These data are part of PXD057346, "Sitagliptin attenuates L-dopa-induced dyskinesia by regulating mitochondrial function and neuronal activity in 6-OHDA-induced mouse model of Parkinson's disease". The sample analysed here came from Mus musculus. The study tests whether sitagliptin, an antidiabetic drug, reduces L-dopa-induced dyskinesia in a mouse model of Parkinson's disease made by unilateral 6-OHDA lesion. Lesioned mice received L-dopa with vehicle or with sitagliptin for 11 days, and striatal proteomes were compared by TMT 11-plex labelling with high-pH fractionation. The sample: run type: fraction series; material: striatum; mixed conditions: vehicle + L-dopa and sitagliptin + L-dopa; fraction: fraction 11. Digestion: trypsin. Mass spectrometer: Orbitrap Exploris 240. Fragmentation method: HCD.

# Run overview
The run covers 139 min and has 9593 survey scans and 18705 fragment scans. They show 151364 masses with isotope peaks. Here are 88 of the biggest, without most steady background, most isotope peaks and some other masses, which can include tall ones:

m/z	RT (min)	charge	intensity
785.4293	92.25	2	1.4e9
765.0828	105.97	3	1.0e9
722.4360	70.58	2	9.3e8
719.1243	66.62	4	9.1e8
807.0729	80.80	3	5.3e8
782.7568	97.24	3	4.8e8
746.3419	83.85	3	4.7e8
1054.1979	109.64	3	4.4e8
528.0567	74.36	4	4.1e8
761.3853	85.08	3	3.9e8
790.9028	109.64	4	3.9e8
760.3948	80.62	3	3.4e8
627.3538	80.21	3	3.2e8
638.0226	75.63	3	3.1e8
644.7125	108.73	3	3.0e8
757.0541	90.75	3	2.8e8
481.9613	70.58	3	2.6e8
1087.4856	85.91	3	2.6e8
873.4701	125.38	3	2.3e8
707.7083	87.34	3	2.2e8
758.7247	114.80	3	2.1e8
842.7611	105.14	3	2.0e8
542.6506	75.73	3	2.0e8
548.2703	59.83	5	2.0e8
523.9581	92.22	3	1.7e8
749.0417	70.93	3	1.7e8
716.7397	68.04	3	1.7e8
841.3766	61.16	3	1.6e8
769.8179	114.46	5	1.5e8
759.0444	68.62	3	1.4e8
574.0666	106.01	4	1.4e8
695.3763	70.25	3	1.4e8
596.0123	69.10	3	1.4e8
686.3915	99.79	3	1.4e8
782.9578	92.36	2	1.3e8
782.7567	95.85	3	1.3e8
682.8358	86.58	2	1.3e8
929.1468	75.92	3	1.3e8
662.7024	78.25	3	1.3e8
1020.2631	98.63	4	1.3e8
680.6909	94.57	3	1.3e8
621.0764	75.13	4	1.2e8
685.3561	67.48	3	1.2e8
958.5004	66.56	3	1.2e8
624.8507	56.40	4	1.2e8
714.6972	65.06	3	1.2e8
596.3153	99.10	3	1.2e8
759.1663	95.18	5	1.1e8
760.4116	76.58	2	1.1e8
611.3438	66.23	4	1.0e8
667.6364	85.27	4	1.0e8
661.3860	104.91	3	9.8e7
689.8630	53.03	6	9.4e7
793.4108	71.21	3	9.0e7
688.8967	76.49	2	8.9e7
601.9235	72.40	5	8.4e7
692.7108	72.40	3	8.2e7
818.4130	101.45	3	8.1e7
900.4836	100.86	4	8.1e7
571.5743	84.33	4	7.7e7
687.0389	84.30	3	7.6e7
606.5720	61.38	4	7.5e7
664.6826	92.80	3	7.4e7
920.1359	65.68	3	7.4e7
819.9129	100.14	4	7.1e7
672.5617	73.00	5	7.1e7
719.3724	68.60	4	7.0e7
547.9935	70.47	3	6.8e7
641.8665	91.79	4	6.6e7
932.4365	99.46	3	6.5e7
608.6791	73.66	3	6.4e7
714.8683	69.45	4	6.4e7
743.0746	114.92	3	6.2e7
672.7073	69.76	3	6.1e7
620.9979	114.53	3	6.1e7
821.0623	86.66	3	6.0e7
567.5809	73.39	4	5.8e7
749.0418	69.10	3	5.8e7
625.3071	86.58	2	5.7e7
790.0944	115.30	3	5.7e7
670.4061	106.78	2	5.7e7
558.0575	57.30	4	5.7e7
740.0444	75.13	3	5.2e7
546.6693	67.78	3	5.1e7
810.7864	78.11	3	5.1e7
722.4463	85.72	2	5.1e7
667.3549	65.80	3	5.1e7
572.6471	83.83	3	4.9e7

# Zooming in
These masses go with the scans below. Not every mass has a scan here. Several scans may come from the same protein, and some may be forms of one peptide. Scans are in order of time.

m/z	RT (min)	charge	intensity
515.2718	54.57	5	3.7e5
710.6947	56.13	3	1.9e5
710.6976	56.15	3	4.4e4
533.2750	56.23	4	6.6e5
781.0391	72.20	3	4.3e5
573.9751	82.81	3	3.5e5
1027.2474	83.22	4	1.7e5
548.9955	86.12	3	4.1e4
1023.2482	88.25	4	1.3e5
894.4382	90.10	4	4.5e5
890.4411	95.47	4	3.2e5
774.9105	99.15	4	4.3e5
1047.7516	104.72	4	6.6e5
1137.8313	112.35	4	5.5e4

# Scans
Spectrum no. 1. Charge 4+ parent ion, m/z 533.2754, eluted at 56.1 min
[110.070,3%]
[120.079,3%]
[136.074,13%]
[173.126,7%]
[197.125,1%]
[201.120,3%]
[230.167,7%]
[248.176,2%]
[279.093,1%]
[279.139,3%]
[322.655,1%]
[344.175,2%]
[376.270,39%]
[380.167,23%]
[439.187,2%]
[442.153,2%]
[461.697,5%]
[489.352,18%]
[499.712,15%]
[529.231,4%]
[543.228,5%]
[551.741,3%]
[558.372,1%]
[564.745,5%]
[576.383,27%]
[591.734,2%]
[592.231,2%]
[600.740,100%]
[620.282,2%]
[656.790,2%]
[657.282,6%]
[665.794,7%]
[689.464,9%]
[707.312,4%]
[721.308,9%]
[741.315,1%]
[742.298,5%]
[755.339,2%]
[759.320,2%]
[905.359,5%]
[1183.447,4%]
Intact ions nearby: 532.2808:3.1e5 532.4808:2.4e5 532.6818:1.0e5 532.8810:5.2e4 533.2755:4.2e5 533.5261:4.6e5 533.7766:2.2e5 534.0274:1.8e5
Fragment matches: 136.074 immonium Y; 173.126 int. LS-CO; 201.120 int. LS; 230.167 tag ion; 279.093 int. DY; 322.655 b(5)++; 376.270 y(1)+; 380.167 b(6)++; 442.153 int. DYY; 461.697 b(7)++; 489.352 y(2)+; 543.228 b(8)++; 558.372 y(3)-H2O+; 576.383 y(3)+; 591.734 b(9)-H2O++; 592.231 b(9)-NH3++; 600.740 b(9)++; 657.282 b(10)++; 689.464 y(4)+; 721.308 b(11)++; 741.315 b(6)-H2O+; 742.298 b(6)-NH3+; 759.320 b(6)+; 905.359 b(7)-NH3+; 1183.447 b(9)-NH3+
First choice: SDRREDYYDIQLSIK(tmt) [confident]

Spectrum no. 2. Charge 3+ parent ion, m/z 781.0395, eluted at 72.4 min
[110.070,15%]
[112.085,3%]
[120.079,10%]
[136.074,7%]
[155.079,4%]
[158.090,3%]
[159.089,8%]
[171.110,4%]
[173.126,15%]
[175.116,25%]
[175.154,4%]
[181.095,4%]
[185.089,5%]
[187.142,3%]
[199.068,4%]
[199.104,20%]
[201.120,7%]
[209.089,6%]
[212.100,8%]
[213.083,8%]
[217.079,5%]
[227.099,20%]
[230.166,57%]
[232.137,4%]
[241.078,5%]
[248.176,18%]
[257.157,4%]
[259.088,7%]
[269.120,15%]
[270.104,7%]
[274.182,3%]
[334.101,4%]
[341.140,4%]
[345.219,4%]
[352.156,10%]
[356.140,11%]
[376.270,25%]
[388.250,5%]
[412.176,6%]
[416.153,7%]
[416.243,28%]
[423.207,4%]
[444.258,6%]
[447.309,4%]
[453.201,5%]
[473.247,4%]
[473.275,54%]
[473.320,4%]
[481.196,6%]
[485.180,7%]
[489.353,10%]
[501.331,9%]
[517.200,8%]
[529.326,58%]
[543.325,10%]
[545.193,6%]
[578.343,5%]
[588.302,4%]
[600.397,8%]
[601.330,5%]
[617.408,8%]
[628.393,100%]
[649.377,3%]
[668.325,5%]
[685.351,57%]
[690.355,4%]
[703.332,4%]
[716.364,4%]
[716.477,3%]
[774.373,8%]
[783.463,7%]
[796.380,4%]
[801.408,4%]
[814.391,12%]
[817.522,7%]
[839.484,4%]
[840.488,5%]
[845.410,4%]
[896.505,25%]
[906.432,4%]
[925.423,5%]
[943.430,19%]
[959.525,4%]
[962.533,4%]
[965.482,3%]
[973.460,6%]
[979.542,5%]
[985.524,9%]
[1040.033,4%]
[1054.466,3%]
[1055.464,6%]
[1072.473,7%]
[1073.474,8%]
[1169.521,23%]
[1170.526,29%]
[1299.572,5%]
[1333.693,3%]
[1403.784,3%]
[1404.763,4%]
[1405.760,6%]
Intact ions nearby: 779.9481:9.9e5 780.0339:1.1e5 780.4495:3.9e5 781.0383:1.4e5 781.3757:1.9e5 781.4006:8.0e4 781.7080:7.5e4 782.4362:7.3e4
Fragment matches: 112.085 immonium R-NH3; 155.079 int. PG; 158.090 y(1)-NH3+; 159.089 immonium W; 171.110 int. AV; 175.116 y(1)+; 185.089 int. PD-CO; 199.104 int. EP-CO; 209.089 int. EP-H2O; 212.100 int. PGG; 213.083 int. PD; 227.099 int. EP; 230.166 tag ion; 241.078 int. EE-H2O; 257.157 y(2)-NH3+; 259.088 int. EE; 269.120 int. PGGG; 270.104 int. PDG; 274.182 y(2)+; 334.101 int. GM(ox)E; 341.140 int. PDGA; 345.219 y(3)+; 356.140 int. EPE; 388.250 a(1)+; 412.176 int. PDGAA; 416.153 int. PGGGM(ox); 416.243 b(1)+; 473.275 y(5)+; 485.180 int. EPEE; 501.331 a(2)+; 529.326 b(2)+; 545.193 int. PGGGM(ox)E; 588.302 y(6)+; 600.397 a(3)+; 628.393 b(3)+; 668.325 y(7)-NH3+; 685.351 y(7)+; 796.380 y(8)-H2O+; 814.391 y(8)+; 839.484 b(6)+; 896.505 b(7)+; 925.423 y(9)-H2O+; 943.430 y(9)+; 979.542 b(8)-CH4SO+; 1054.466 y(10)-H2O+; 1072.473 y(10)+; 1073.474 y(10)+ isotope; 1169.521 y(11)+; 1170.526 y(11)+ isotope
First choice: (tmt)-WIVPGGGM(ox)EPEEEPDGAAVR [confident]

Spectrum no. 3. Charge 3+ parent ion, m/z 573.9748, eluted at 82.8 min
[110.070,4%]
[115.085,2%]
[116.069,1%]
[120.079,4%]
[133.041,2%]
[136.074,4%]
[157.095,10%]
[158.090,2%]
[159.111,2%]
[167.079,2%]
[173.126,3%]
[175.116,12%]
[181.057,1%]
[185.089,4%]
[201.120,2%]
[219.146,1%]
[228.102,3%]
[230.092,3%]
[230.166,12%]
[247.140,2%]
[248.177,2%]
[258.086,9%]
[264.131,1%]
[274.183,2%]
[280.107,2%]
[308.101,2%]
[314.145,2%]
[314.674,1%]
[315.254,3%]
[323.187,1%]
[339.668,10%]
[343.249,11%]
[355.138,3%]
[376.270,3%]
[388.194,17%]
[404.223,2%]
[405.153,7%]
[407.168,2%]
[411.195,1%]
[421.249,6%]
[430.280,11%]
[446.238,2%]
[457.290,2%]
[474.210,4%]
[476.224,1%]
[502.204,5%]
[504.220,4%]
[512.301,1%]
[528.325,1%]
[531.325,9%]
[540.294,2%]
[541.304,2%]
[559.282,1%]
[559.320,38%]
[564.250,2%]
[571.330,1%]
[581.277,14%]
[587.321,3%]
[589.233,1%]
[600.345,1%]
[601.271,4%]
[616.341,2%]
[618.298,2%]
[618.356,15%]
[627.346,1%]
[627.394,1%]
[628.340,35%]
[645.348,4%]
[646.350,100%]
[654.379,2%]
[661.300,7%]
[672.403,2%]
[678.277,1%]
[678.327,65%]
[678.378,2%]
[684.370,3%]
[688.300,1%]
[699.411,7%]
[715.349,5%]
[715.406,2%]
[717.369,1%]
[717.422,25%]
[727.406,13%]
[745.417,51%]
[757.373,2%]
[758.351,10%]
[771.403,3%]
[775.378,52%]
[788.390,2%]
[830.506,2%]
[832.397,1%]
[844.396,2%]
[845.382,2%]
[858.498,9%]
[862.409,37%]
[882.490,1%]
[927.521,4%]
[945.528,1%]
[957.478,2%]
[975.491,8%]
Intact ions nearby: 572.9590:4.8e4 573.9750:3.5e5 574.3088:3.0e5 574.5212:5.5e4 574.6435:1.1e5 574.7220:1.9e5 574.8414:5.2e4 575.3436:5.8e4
Fragment matches: 120.079 immonium F; 133.041 immonium C(cam); 157.095 int. SP-CO; 158.090 y(1)-NH3+; 167.079 int. SP-H2O; 173.126 int. LS-CO; 175.116 y(1)+; 185.089 int. SP; 201.120 int. LS; 219.146 int. FV-CO; 230.092 int. PC(cam)-CO; 230.166 tag ion; 247.140 int. FV; 258.086 int. PC(cam); 274.183 y(2)+; 280.107 int. C(cam)F-CO; 308.101 int. C(cam)F; 315.254 a(1)+; 339.668 y(5)++; 343.249 b(1)+; 355.138 int. PPC(cam); 388.194 y(6)++; 404.223 y(3)-NH3+; 405.153 int. PC(cam)F; 407.168 int. C(cam)FV; 421.249 y(3)+; 430.280 b(2)+; 502.204 int. PPC(cam)F; 504.220 int. PC(cam)FV; 531.325 a(3)+; 541.304 b(3)-H2O+; 559.320 b(3)+; 564.250 y(4)-NH3+; 581.277 y(4)+; 601.271 int. PPC(cam)FV; 618.356 a(4)+; 628.340 b(4)-H2O+; 646.350 b(4)+; 661.300 y(5)-NH3+; 678.327 y(5)+; 717.422 a(5)+; 727.406 b(5)-H2O+; 745.417 b(5)+; 758.351 y(6)-NH3+; 775.378 y(6)+; 830.506 a(6)+; 844.396 y(7)-H2O+; 845.382 y(7)-NH3+; 858.498 b(6)+; 862.409 y(7)+; 927.521 b(7)-H2O+; 945.528 b(7)+; 957.478 y(8)-H2O+; 975.491 y(8)+
First choice: (tmt)-LSESVLSPPC(cam)FVR [confident]

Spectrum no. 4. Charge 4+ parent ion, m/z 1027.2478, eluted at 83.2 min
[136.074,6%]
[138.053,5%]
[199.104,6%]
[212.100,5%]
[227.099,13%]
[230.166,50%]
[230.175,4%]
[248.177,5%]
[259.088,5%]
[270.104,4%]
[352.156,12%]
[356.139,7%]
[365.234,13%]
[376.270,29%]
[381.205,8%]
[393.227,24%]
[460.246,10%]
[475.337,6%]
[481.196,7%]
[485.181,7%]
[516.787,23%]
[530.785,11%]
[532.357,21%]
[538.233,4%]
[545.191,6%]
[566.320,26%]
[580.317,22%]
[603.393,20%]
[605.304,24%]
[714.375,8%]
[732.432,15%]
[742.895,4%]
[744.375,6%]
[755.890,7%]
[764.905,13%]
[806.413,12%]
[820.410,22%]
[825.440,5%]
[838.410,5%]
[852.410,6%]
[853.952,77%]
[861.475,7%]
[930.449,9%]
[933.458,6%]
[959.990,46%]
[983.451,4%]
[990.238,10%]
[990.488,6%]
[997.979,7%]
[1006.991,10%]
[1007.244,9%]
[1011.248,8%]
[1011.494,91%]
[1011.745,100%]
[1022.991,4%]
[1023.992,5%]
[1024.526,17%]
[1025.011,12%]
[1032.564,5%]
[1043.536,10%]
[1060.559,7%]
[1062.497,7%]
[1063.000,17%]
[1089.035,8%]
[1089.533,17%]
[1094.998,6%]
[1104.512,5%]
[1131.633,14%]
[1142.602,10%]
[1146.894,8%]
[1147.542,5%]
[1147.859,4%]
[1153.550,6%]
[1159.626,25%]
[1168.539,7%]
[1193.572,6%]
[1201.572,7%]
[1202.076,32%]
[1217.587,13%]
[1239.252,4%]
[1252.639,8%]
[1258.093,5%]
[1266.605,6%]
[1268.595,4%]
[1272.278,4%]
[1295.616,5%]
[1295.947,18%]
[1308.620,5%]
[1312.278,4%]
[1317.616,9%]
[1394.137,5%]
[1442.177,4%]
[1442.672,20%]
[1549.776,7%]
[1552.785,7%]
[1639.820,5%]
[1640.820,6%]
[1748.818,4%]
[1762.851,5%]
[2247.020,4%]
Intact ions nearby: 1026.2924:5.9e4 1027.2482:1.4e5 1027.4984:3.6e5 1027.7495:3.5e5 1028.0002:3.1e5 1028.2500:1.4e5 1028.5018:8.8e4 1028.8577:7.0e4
Fragment matches: 136.074 immonium Y; 212.100 int. PGG; 230.166 tag ion; 270.104 int. PDG; 356.139 int. EPE; 365.234 a(1)+; 376.270 y(1)+; 381.205 b(4)++; 393.227 b(1)+; 475.337 y(2)+; 485.181 int. EPEE; 530.785 b(6)++; 532.357 y(3)+; 545.191 int. PGGGM(ox)E; 580.317 b(7)++; 603.393 y(4)+; 605.304 b(3)+; 714.375 b(11)++; 732.432 y(5)+; 744.375 b(4)-NH3+; 825.440 y(13)++; 852.410 b(13)++; 853.952 y(14)++; 861.475 y(6)+; 930.449 b(5)-NH3+; 959.990 y(16)++; 1011.248 p-CH4SO++++; 1022.991 p-NH3++++; 1024.526 y(7)+; 1032.564 a(6)+; 1043.536 b(6)-NH3+; 1060.559 b(6)+; 1089.035 y(18)++; 1089.533 y(18)++ isotope; 1131.633 a(7)+; 1142.602 b(7)-NH3+; 1153.550 y(19)++; 1159.626 b(7)+; 1168.539 b(29)+++; 1193.572 y(20)-NH3++; 1202.076 y(20)++; 1252.639 y(9)+; 1258.093 y(21)-NH3++; 1266.605 y(21)++; 1639.820 b(13)-CH4SO+; 1640.820 b(13)-CH4SO+ isotope
First choice: (tmt)-YPDRWIVPGGGM(ox)EPEEEPDGAAVREVYEEAGVK(tmt) [confident]

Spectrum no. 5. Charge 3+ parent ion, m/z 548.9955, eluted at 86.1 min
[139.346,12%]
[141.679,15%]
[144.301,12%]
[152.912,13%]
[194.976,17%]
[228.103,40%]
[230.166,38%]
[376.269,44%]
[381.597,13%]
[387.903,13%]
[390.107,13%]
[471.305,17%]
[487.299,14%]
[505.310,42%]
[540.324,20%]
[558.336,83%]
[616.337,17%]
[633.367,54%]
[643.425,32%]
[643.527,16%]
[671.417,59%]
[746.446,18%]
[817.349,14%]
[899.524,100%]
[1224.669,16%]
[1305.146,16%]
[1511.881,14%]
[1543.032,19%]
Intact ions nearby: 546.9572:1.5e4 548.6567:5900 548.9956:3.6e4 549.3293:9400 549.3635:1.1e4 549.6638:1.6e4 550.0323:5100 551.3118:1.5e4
Fragment matches: 230.166 tag ion; 376.269 y(1)+; 471.305 b(2)+; 487.299 y(2)-H2O+; 505.310 y(2)+; 540.324 b(3)-H2O+; 558.336 b(3)+; 616.337 y(3)-NH3+; 633.367 y(3)+; 643.425 a(4)+; 671.417 b(4)+; 746.446 y(4)+; 899.524 b(6)+
First choice: (tmt)-IQSLLDIQEK(tmt) [confident]

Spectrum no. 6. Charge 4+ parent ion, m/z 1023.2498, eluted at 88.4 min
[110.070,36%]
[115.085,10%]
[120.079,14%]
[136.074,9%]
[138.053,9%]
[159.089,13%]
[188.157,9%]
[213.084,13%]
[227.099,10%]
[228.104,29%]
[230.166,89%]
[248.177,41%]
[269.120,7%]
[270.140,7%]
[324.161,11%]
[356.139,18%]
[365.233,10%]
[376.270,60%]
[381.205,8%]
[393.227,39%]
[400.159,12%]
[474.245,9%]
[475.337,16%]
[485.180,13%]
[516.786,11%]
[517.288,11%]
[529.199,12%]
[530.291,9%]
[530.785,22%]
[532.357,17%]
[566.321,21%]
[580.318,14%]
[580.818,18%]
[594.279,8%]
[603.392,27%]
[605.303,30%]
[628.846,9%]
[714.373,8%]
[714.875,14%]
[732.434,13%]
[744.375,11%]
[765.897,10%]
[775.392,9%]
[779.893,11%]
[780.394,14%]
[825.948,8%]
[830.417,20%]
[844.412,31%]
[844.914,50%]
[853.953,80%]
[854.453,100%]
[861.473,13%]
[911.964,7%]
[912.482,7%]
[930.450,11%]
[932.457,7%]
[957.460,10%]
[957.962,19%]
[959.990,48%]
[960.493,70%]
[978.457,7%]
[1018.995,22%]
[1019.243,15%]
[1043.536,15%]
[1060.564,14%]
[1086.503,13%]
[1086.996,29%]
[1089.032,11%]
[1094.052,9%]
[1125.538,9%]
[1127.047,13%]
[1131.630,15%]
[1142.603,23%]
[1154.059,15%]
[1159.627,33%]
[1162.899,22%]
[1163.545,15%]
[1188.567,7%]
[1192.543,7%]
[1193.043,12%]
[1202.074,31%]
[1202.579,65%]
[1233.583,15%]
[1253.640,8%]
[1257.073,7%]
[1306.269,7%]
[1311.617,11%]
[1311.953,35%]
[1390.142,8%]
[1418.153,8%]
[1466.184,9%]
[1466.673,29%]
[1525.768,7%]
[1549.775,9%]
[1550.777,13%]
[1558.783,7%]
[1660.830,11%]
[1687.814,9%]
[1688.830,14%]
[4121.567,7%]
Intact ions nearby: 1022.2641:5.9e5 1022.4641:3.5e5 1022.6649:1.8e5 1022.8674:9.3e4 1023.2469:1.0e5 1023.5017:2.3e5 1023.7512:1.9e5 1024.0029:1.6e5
Compared with scan 4, this peptide measures about 15.99 Da lighter. Shared peaks include that scan's y(3)+, y(4)+, y(5)+, y(6)+, y(14)++, y(16)++, y(18)++ and y(20)++. Shifted by that mass, divided by the ion's charge: scan 4's b(13)++ to 844.412.
Fragment matches: 136.074 immonium Y; 159.089 immonium W; 230.166 tag ion; 269.120 int. PGGG; 356.139 int. EPE; 365.233 a(1)+; 376.270 y(1)+; 381.205 b(4)++; 393.227 b(1)+; 400.159 int. PGGGM; 474.245 b(5)++; 475.337 y(2)+; 485.180 int. EPEE; 529.199 int. PGGGME; 530.785 b(6)++; 532.357 y(3)+; 580.318 b(7)++; 580.818 b(7)++ isotope; 603.392 y(4)+; 605.303 b(3)+; 628.846 b(8)++; 714.373 b(11)++; 714.875 b(11)++ isotope; 732.434 y(5)+; 744.375 b(4)-NH3+; 779.893 b(12)++; 780.394 b(12)++ isotope; 844.412 b(13)++; 844.914 b(13)++ isotope; 853.953 y(14)++; 854.453 y(14)++ isotope; 861.473 y(6)+; 930.450 b(5)-NH3+; 957.460 b(15)++; 957.962 b(15)++ isotope; 959.990 y(16)++; 960.493 y(16)++ isotope; 1018.995 p-NH3++++; 1019.243 p-NH3++++ isotope; 1043.536 b(6)-NH3+; 1060.564 b(6)+; 1086.503 b(17)++; 1086.996 b(17)++ isotope; 1089.032 y(18)++; 1131.630 a(7)+; 1142.603 b(7)-NH3+; 1159.627 b(7)+; 1192.543 b(19)++; 1193.043 b(19)++ isotope; 1202.074 y(20)++; 1202.579 y(20)++ isotope; 1466.184 y(26)++; 1558.783 b(12)+; 1687.814 b(13)+; 1688.830 b(13)+ isotope
First choice: (tmt)-YPDRWIVPGGGMEPEEEPDGAAVREVYEEAGVK(tmt) [confident]

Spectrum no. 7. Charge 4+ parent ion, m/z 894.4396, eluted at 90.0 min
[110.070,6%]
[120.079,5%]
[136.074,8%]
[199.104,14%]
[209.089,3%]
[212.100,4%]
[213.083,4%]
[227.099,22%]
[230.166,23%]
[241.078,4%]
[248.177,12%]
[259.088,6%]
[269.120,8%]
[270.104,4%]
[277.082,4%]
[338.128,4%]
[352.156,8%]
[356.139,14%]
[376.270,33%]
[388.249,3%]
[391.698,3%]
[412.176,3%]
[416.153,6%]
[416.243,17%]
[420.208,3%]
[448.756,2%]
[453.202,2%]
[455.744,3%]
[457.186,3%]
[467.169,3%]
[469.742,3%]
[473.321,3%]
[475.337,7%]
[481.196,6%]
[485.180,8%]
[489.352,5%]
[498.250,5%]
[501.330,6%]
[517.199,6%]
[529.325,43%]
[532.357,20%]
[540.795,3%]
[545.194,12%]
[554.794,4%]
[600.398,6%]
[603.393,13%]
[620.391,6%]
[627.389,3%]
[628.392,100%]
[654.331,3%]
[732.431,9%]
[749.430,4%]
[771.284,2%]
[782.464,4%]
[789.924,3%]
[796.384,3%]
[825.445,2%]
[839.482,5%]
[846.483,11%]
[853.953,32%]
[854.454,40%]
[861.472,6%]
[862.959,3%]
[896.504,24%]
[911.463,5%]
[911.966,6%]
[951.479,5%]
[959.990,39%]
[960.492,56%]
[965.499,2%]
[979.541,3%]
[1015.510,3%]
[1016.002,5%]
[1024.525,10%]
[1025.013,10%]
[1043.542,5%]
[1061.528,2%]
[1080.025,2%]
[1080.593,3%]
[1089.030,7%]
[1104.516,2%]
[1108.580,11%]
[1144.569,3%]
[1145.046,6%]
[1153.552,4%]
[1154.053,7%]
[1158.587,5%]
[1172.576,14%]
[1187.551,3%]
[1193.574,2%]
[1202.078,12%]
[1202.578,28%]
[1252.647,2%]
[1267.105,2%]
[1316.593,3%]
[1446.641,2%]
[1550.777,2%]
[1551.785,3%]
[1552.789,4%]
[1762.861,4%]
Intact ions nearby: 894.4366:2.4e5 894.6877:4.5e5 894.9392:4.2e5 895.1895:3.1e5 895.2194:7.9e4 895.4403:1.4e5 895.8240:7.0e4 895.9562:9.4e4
Compared with scan 4, the neutral mass is about 531.23 Da lighter. Recurring here: that scan's y(6)+, y(9)+, y(13)++, y(14)++, y(16)++, y(18)++, y(19)++ and y(20)++. Moved by the same mass: that scan's b(6)+ to 529.325 (b(2)+ here), b(7)+ to 628.392 (b(3)+ here).
Fragment matches: 136.074 immonium Y; 199.104 int. EP-CO; 209.089 int. EP-H2O; 212.100 int. PGG; 213.083 int. PD; 227.099 int. EP; 230.166 tag ion; 241.078 int. EE-H2O; 259.088 int. EE; 269.120 int. PGGG; 270.104 int. PDG; 277.082 int. M(ox)E; 338.128 int. EPE-H2O; 356.139 int. EPE; 376.270 y(1)+; 388.249 a(1)+; 412.176 int. PDGAA; 416.153 int. PGGGM(ox); 416.243 b(1)+; 475.337 y(2)+; 485.180 int. EPEE; 501.330 a(2)+; 529.325 b(2)+; 532.357 y(3)+; 545.194 int. PGGGM(ox)E; 600.398 a(3)+; 603.393 y(4)+; 628.392 b(3)+; 732.431 y(5)+; 782.464 b(5)+; 789.924 y(12)++; 825.445 y(13)++; 839.482 b(6)+; 853.953 y(14)++; 854.454 y(14)++ isotope; 861.472 y(6)+; 896.504 b(7)+; 911.463 y(15)++; 911.966 y(15)++ isotope; 951.479 y(16)-NH3++; 959.990 y(16)++; 960.492 y(16)++ isotope; 979.541 b(8)-CH4SO+; 1015.510 y(17)-H2O++; 1016.002 y(17)-NH3++; 1043.542 b(8)+; 1080.025 y(18)-H2O++; 1089.030 y(18)++; 1108.580 b(9)-CH4SO+; 1145.046 y(19)-NH3++; 1153.552 y(19)++; 1154.053 y(19)++ isotope; 1172.576 b(9)+; 1193.574 y(20)-NH3++; 1202.078 y(20)++; 1202.578 y(20)++ isotope; 1252.647 y(9)+; 1267.105 b(22)-H2O++
First choice: (tmt)-WIVPGGGM(ox)EPEEEPDGAAVREVYEEAGVK(tmt) [confident]

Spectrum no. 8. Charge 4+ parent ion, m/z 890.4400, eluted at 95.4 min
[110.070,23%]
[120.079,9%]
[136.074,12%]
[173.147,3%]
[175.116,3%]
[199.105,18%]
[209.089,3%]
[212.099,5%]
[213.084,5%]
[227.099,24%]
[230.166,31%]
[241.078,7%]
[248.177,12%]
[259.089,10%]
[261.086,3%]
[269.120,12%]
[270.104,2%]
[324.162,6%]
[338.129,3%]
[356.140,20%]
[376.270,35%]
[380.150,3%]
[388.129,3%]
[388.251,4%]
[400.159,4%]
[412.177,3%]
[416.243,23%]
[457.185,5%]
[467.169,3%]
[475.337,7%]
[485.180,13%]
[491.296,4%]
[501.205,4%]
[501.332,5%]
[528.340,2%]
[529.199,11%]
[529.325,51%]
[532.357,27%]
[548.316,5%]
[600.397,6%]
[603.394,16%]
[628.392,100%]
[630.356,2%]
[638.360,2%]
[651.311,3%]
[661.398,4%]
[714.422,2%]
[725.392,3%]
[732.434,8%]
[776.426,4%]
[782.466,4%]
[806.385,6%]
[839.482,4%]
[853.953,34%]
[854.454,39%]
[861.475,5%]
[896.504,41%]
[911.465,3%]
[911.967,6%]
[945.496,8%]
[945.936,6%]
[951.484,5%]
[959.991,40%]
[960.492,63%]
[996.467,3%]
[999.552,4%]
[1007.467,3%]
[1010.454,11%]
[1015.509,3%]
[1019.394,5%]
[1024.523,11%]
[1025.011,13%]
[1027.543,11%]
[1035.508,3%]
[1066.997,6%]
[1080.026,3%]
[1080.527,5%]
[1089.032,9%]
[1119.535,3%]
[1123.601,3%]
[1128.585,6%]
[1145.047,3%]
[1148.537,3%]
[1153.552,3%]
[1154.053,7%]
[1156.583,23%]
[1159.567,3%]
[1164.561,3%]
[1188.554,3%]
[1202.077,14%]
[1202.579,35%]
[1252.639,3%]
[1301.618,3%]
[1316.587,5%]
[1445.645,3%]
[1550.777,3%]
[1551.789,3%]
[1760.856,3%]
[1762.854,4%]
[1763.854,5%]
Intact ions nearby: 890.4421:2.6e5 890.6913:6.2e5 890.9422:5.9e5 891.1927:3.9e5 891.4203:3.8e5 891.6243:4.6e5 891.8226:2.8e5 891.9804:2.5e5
Relative to scan 7, the neutral mass is about 16.00 Da lighter. Recurring here: that scan's y(6)+, y(9)+, y(14)++, y(15)++, y(16)++, y(18)++, y(19)++ and y(20)++. Moved by the same mass: that scan's b(8)+ to 1027.543, b(9)+ to 1156.583.
Fragment matches: 136.074 immonium Y; 199.105 int. EP-CO; 209.089 int. EP-H2O; 212.099 int. PGG; 213.084 int. PD; 227.099 int. EP; 230.166 tag ion; 241.078 int. EE-H2O; 259.089 int. EE; 261.086 int. ME; 269.120 int. PGGG; 270.104 int. PDG; 338.129 int. EPE-H2O; 356.140 int. EPE; 376.270 y(1)+; 388.129 int. EEE; 388.251 a(1)+; 400.159 int. PGGGM; 412.177 int. PDGAA; 416.243 b(1)+; 475.337 y(2)+; 485.180 int. EPEE; 501.332 a(2)+; 529.199 int. PGGGME; 529.325 b(2)+; 532.357 y(3)+; 600.397 a(3)+; 603.394 y(4)+; 628.392 b(3)+; 714.422 y(5)-H2O+; 732.434 y(5)+; 782.466 b(5)+; 839.482 b(6)+; 853.953 y(14)++; 854.454 y(14)++ isotope; 861.475 y(6)+; 896.504 b(7)+; 911.465 y(15)++; 911.967 y(15)++ isotope; 951.484 y(16)-NH3++; 959.991 y(16)++; 960.492 y(16)++ isotope; 999.552 a(8)+; 1015.509 y(17)-H2O++; 1027.543 b(8)+; 1080.026 y(18)-H2O++; 1080.527 y(18)-NH3++; 1089.032 y(18)++; 1123.601 y(8)+; 1128.585 a(9)+; 1145.047 b(20)-H2O++; 1153.552 y(19)++; 1154.053 b(20)++; 1156.583 b(9)+; 1202.077 y(20)++; 1202.579 y(20)++ isotope; 1252.639 y(9)+
First choice: (tmt)-WIVPGGGMEPEEEPDGAAVREVYEEAGVK(tmt) [confident]

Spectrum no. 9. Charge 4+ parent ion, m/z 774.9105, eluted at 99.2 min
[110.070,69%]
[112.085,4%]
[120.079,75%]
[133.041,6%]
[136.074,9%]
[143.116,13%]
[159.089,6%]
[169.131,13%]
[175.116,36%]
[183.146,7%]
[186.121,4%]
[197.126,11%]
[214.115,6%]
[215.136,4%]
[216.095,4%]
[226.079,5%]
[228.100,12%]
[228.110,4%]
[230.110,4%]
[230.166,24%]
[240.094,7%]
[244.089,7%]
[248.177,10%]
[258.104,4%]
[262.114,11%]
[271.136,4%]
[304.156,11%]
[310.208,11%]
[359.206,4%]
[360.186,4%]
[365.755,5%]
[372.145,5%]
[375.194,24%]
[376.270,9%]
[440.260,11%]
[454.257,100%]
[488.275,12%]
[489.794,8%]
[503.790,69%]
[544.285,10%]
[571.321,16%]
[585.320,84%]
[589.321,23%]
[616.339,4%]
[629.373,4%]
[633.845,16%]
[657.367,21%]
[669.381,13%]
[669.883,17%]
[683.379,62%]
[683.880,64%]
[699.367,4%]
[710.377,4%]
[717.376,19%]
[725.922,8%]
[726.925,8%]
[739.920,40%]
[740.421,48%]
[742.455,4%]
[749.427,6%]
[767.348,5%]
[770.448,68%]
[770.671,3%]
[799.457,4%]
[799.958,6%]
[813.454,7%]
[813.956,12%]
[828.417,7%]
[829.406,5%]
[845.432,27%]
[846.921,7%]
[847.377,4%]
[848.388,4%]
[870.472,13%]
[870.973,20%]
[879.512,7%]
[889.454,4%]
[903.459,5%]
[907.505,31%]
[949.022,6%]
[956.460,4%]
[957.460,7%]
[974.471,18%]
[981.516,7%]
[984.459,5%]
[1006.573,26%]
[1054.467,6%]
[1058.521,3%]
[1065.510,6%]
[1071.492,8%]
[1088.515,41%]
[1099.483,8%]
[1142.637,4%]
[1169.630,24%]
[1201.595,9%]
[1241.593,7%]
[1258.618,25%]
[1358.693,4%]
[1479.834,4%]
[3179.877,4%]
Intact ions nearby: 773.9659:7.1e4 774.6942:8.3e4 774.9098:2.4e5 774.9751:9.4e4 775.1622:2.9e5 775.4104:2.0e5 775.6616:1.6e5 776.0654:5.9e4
Fragment matches: 110.070 immonium H; 112.085 immonium R-NH3; 120.079 immonium F; 136.074 immonium Y; 169.131 int. PV-CO; 175.116 y(1)+; 186.121 int. NV-CO; 197.126 int. PV; 214.115 int. NV; 215.136 int. TL; 216.095 int. NE-CO; 226.079 int. NE-H2O; 230.110 int. QT; 230.166 tag ion; 240.094 int. EQ-H2O; 244.089 int. NE; 258.104 int. EQ; 262.114 int. FN; 271.136 int. NVG; 304.156 y(2)+; 310.208 int. PVL; 359.206 b(1)+; 360.186 int. VYP; 372.145 int. NEQ; 375.194 y(3)+; 454.257 b(6)++; 488.275 y(4)+; 503.790 b(7)++; 544.285 b(3)+; 585.320 b(8)++; 589.321 y(5)+; 629.373 a(4)+; 633.845 b(9)++; 657.367 b(4)+; 683.379 b(10)++; 683.880 b(10)++ isotope; 699.367 y(6)-H2O+; 717.376 y(6)+; 739.920 b(11)++; 740.421 b(11)++ isotope; 742.455 a(5)+; 770.448 b(5)+; 813.454 b(12)++; 813.956 b(12)++ isotope; 845.432 y(7)+; 870.472 b(13)++; 870.973 b(13)++ isotope; 879.512 a(6)+; 907.505 b(6)+; 956.460 y(8)-H2O+; 974.471 y(8)+; 1006.573 b(7)+; 1071.492 y(9)-NH3+; 1088.515 y(9)+; 1169.630 b(8)+; 1201.595 y(10)+; 1241.593 y(11)-NH3+; 1258.618 y(11)+
First choice: (tmt)-EGQLLHVYPVLFNVGINEQQTLAER [confident]

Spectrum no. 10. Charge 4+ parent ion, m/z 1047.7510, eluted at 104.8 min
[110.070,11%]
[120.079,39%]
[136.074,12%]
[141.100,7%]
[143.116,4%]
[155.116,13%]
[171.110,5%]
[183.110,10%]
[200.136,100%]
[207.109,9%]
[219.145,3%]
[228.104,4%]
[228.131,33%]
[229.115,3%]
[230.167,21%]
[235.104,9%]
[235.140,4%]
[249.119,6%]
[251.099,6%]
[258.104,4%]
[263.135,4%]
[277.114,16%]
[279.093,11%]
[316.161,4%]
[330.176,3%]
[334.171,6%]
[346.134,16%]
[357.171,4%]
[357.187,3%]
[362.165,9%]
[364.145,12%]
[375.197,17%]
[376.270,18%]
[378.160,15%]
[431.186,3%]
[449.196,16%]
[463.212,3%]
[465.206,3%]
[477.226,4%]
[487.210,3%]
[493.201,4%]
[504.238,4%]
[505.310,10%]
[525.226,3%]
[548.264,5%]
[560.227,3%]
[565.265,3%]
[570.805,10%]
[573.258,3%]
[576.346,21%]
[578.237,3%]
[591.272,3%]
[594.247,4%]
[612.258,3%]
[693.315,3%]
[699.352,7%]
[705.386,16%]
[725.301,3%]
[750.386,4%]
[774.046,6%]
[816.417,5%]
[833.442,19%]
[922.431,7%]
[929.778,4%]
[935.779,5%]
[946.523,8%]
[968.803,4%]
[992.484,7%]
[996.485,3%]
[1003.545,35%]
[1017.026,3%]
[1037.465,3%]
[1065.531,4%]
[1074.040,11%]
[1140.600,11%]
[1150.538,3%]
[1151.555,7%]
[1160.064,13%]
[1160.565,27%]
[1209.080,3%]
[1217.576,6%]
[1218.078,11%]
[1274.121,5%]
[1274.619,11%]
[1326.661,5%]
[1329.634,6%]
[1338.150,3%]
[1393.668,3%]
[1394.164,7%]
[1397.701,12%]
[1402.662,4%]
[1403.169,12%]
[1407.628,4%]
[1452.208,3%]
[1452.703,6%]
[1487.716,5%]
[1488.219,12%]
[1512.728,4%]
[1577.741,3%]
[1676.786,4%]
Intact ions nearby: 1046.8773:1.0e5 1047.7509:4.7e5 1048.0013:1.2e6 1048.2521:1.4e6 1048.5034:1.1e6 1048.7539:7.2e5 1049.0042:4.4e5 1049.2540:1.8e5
Fragment matches: 110.070 immonium H; 120.079 immonium F; 136.074 immonium Y; 143.116 int. VA-CO; 171.110 int. VA; 200.136 a(2)+; 207.109 int. SF-CO; 228.131 b(2)+; 229.115 int. VE; 230.167 tag ion; 235.104 int. SF; 235.140 int. YV-CO; 249.119 int. FE-CO; 251.099 int. DY-CO; 258.104 int. EQ; 263.135 int. YV; 277.114 int. FE; 279.093 int. DY; 316.161 int. SFV-H2O; 334.171 int. SFV; 346.134 int. FES-H2O; 357.171 int. VEQ; 357.187 b(3)-H2O+; 362.165 int. FVD; 364.145 int. FES; 375.197 b(3)+; 376.270 y(1)+; 378.160 int. VDY; 449.196 int. SFVD; 463.212 int. ESFV; 477.226 int. IFES; 487.210 b(4)-NH3+; 504.238 b(4)+; 505.310 y(2)+; 525.226 int. FVDY; 570.805 y(8)++; 573.258 b(5)-H2O+; 576.346 y(3)+; 591.272 b(5)+; 699.352 y(11)++; 705.386 y(4)+; 750.386 int. DNK(tmt)Y; 816.417 y(5)-NH3+; 833.442 y(5)+; 946.523 y(6)+; 1003.545 y(7)+; 1017.026 y(14)++; 1065.531 y(15)-NH3++; 1074.040 y(15)++; 1140.600 y(8)+; 1151.555 y(17)-NH3++; 1160.064 y(17)++; 1160.565 y(17)++ isotope; 1217.576 y(18)++; 1218.078 y(18)++ isotope; 1274.121 y(19)++; 1274.619 y(19)++ isotope; 1326.661 y(10)+; 1329.634 b(21)-H2O++; 1338.150 y(20)++; 1393.668 y(21)-H2O++; 1394.164 y(21)-NH3++; 1397.701 y(11)+; 1402.662 y(21)++; 1403.169 y(21)++ isotope; 1452.208 y(22)++; 1452.703 y(22)++ isotope; 1487.716 y(23)++; 1488.219 y(23)++ isotope; 1512.728 y(12)+
First choice: NIFESFVDYVAVEQLDGDNK(tmt)YDAGEHGLQEAEK(tmt) [confident]

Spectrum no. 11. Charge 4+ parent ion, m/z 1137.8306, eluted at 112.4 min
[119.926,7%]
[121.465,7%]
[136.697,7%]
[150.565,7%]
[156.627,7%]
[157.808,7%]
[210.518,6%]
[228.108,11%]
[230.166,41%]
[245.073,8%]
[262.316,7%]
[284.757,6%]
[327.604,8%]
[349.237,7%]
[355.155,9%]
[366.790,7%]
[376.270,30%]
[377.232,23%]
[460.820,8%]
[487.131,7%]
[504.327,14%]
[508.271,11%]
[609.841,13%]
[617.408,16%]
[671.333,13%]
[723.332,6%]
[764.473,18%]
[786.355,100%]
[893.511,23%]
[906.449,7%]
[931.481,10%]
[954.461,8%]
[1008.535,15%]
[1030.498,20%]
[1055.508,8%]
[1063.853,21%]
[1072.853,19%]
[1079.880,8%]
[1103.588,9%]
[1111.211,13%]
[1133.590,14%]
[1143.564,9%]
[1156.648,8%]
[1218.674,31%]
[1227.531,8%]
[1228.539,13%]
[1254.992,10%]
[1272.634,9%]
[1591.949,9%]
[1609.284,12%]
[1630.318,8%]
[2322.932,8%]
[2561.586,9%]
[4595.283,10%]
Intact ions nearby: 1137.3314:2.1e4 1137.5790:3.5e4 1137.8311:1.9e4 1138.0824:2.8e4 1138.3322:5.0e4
Fragment matches: 230.166 tag ion; 349.237 a(1)+; 355.155 int. PEQ; 376.270 y(1)+; 377.232 b(1)+; 504.327 y(2)+; 508.271 b(2)+; 609.841 y(8)++; 617.408 y(3)+; 671.333 b(3)+; 764.473 y(4)+; 786.355 b(4)+; 893.511 y(5)+; 954.461 b(19)+++; 1008.535 y(6)+; 1218.674 y(8)+; 1227.531 b(8)+; 1228.539 b(8)+ isotope
First choice: (tmt)-FMYDPQTDQNIK(tmt)INDRFEFPEQLPLDEFLQK(tmt) via the M+2 peak [leaning]

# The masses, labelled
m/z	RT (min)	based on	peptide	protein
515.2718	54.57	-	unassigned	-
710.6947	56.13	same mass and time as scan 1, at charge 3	SDRREDYYDIQLSIK(tmt)	Usp7
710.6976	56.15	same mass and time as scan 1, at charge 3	SDRREDYYDIQLSIK(tmt)	Usp7
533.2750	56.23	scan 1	SDRREDYYDIQLSIK(tmt)	Usp7
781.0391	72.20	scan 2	(tmt)-WIVPGGGM(ox)EPEEEPDGAAVR	Nudt10
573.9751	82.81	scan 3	(tmt)-LSESVLSPPC(cam)FVR	Usp7
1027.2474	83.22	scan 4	(tmt)-YPDRWIVPGGGM(ox)EPEEEPDGAAVREVYEEAGVK(tmt)	Nudt10
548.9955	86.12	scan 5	(tmt)-IQSLLDIQEK(tmt)	Usp7
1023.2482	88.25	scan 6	(tmt)-YPDRWIVPGGGMEPEEEPDGAAVREVYEEAGVK(tmt)	Nudt10
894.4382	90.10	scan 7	(tmt)-WIVPGGGM(ox)EPEEEPDGAAVREVYEEAGVK(tmt)	Nudt10
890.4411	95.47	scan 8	(tmt)-WIVPGGGMEPEEEPDGAAVREVYEEAGVK(tmt)	Nudt10
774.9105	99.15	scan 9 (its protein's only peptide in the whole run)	(tmt)-EGQLLHVYPVLFNVGINEQQTLAER	Inpp4b (rests on one peptide)
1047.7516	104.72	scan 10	NIFESFVDYVAVEQLDGDNK(tmt)YDAGEHGLQEAEK(tmt)	Usp7
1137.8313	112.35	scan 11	(tmt)-FMYDPQTDQNIK(tmt)INDRFEFPEQLPLDEFLQK(tmt) via the M+2 peak (uncertain)	Usp7, if the peptide is right

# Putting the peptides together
- Scans 1, 3, 5 and 10: 4 peptides of Ubiquitin carboxyl-terminal hydrolase 7 (Usp7, Q6A4J8). These scans cover residues 82-94, 342-356, 360-392 and 1025-1034 of its 1103 residues. Scan 11 may belong here too.
- Scans 2, 4, 6, 7 and 8: 3 peptides of Diphosphoinositol polyphosphate phosphohydrolase 3-alpha (Nudt10, P0C027). These scans cover residues 41-73 of its 164 residues.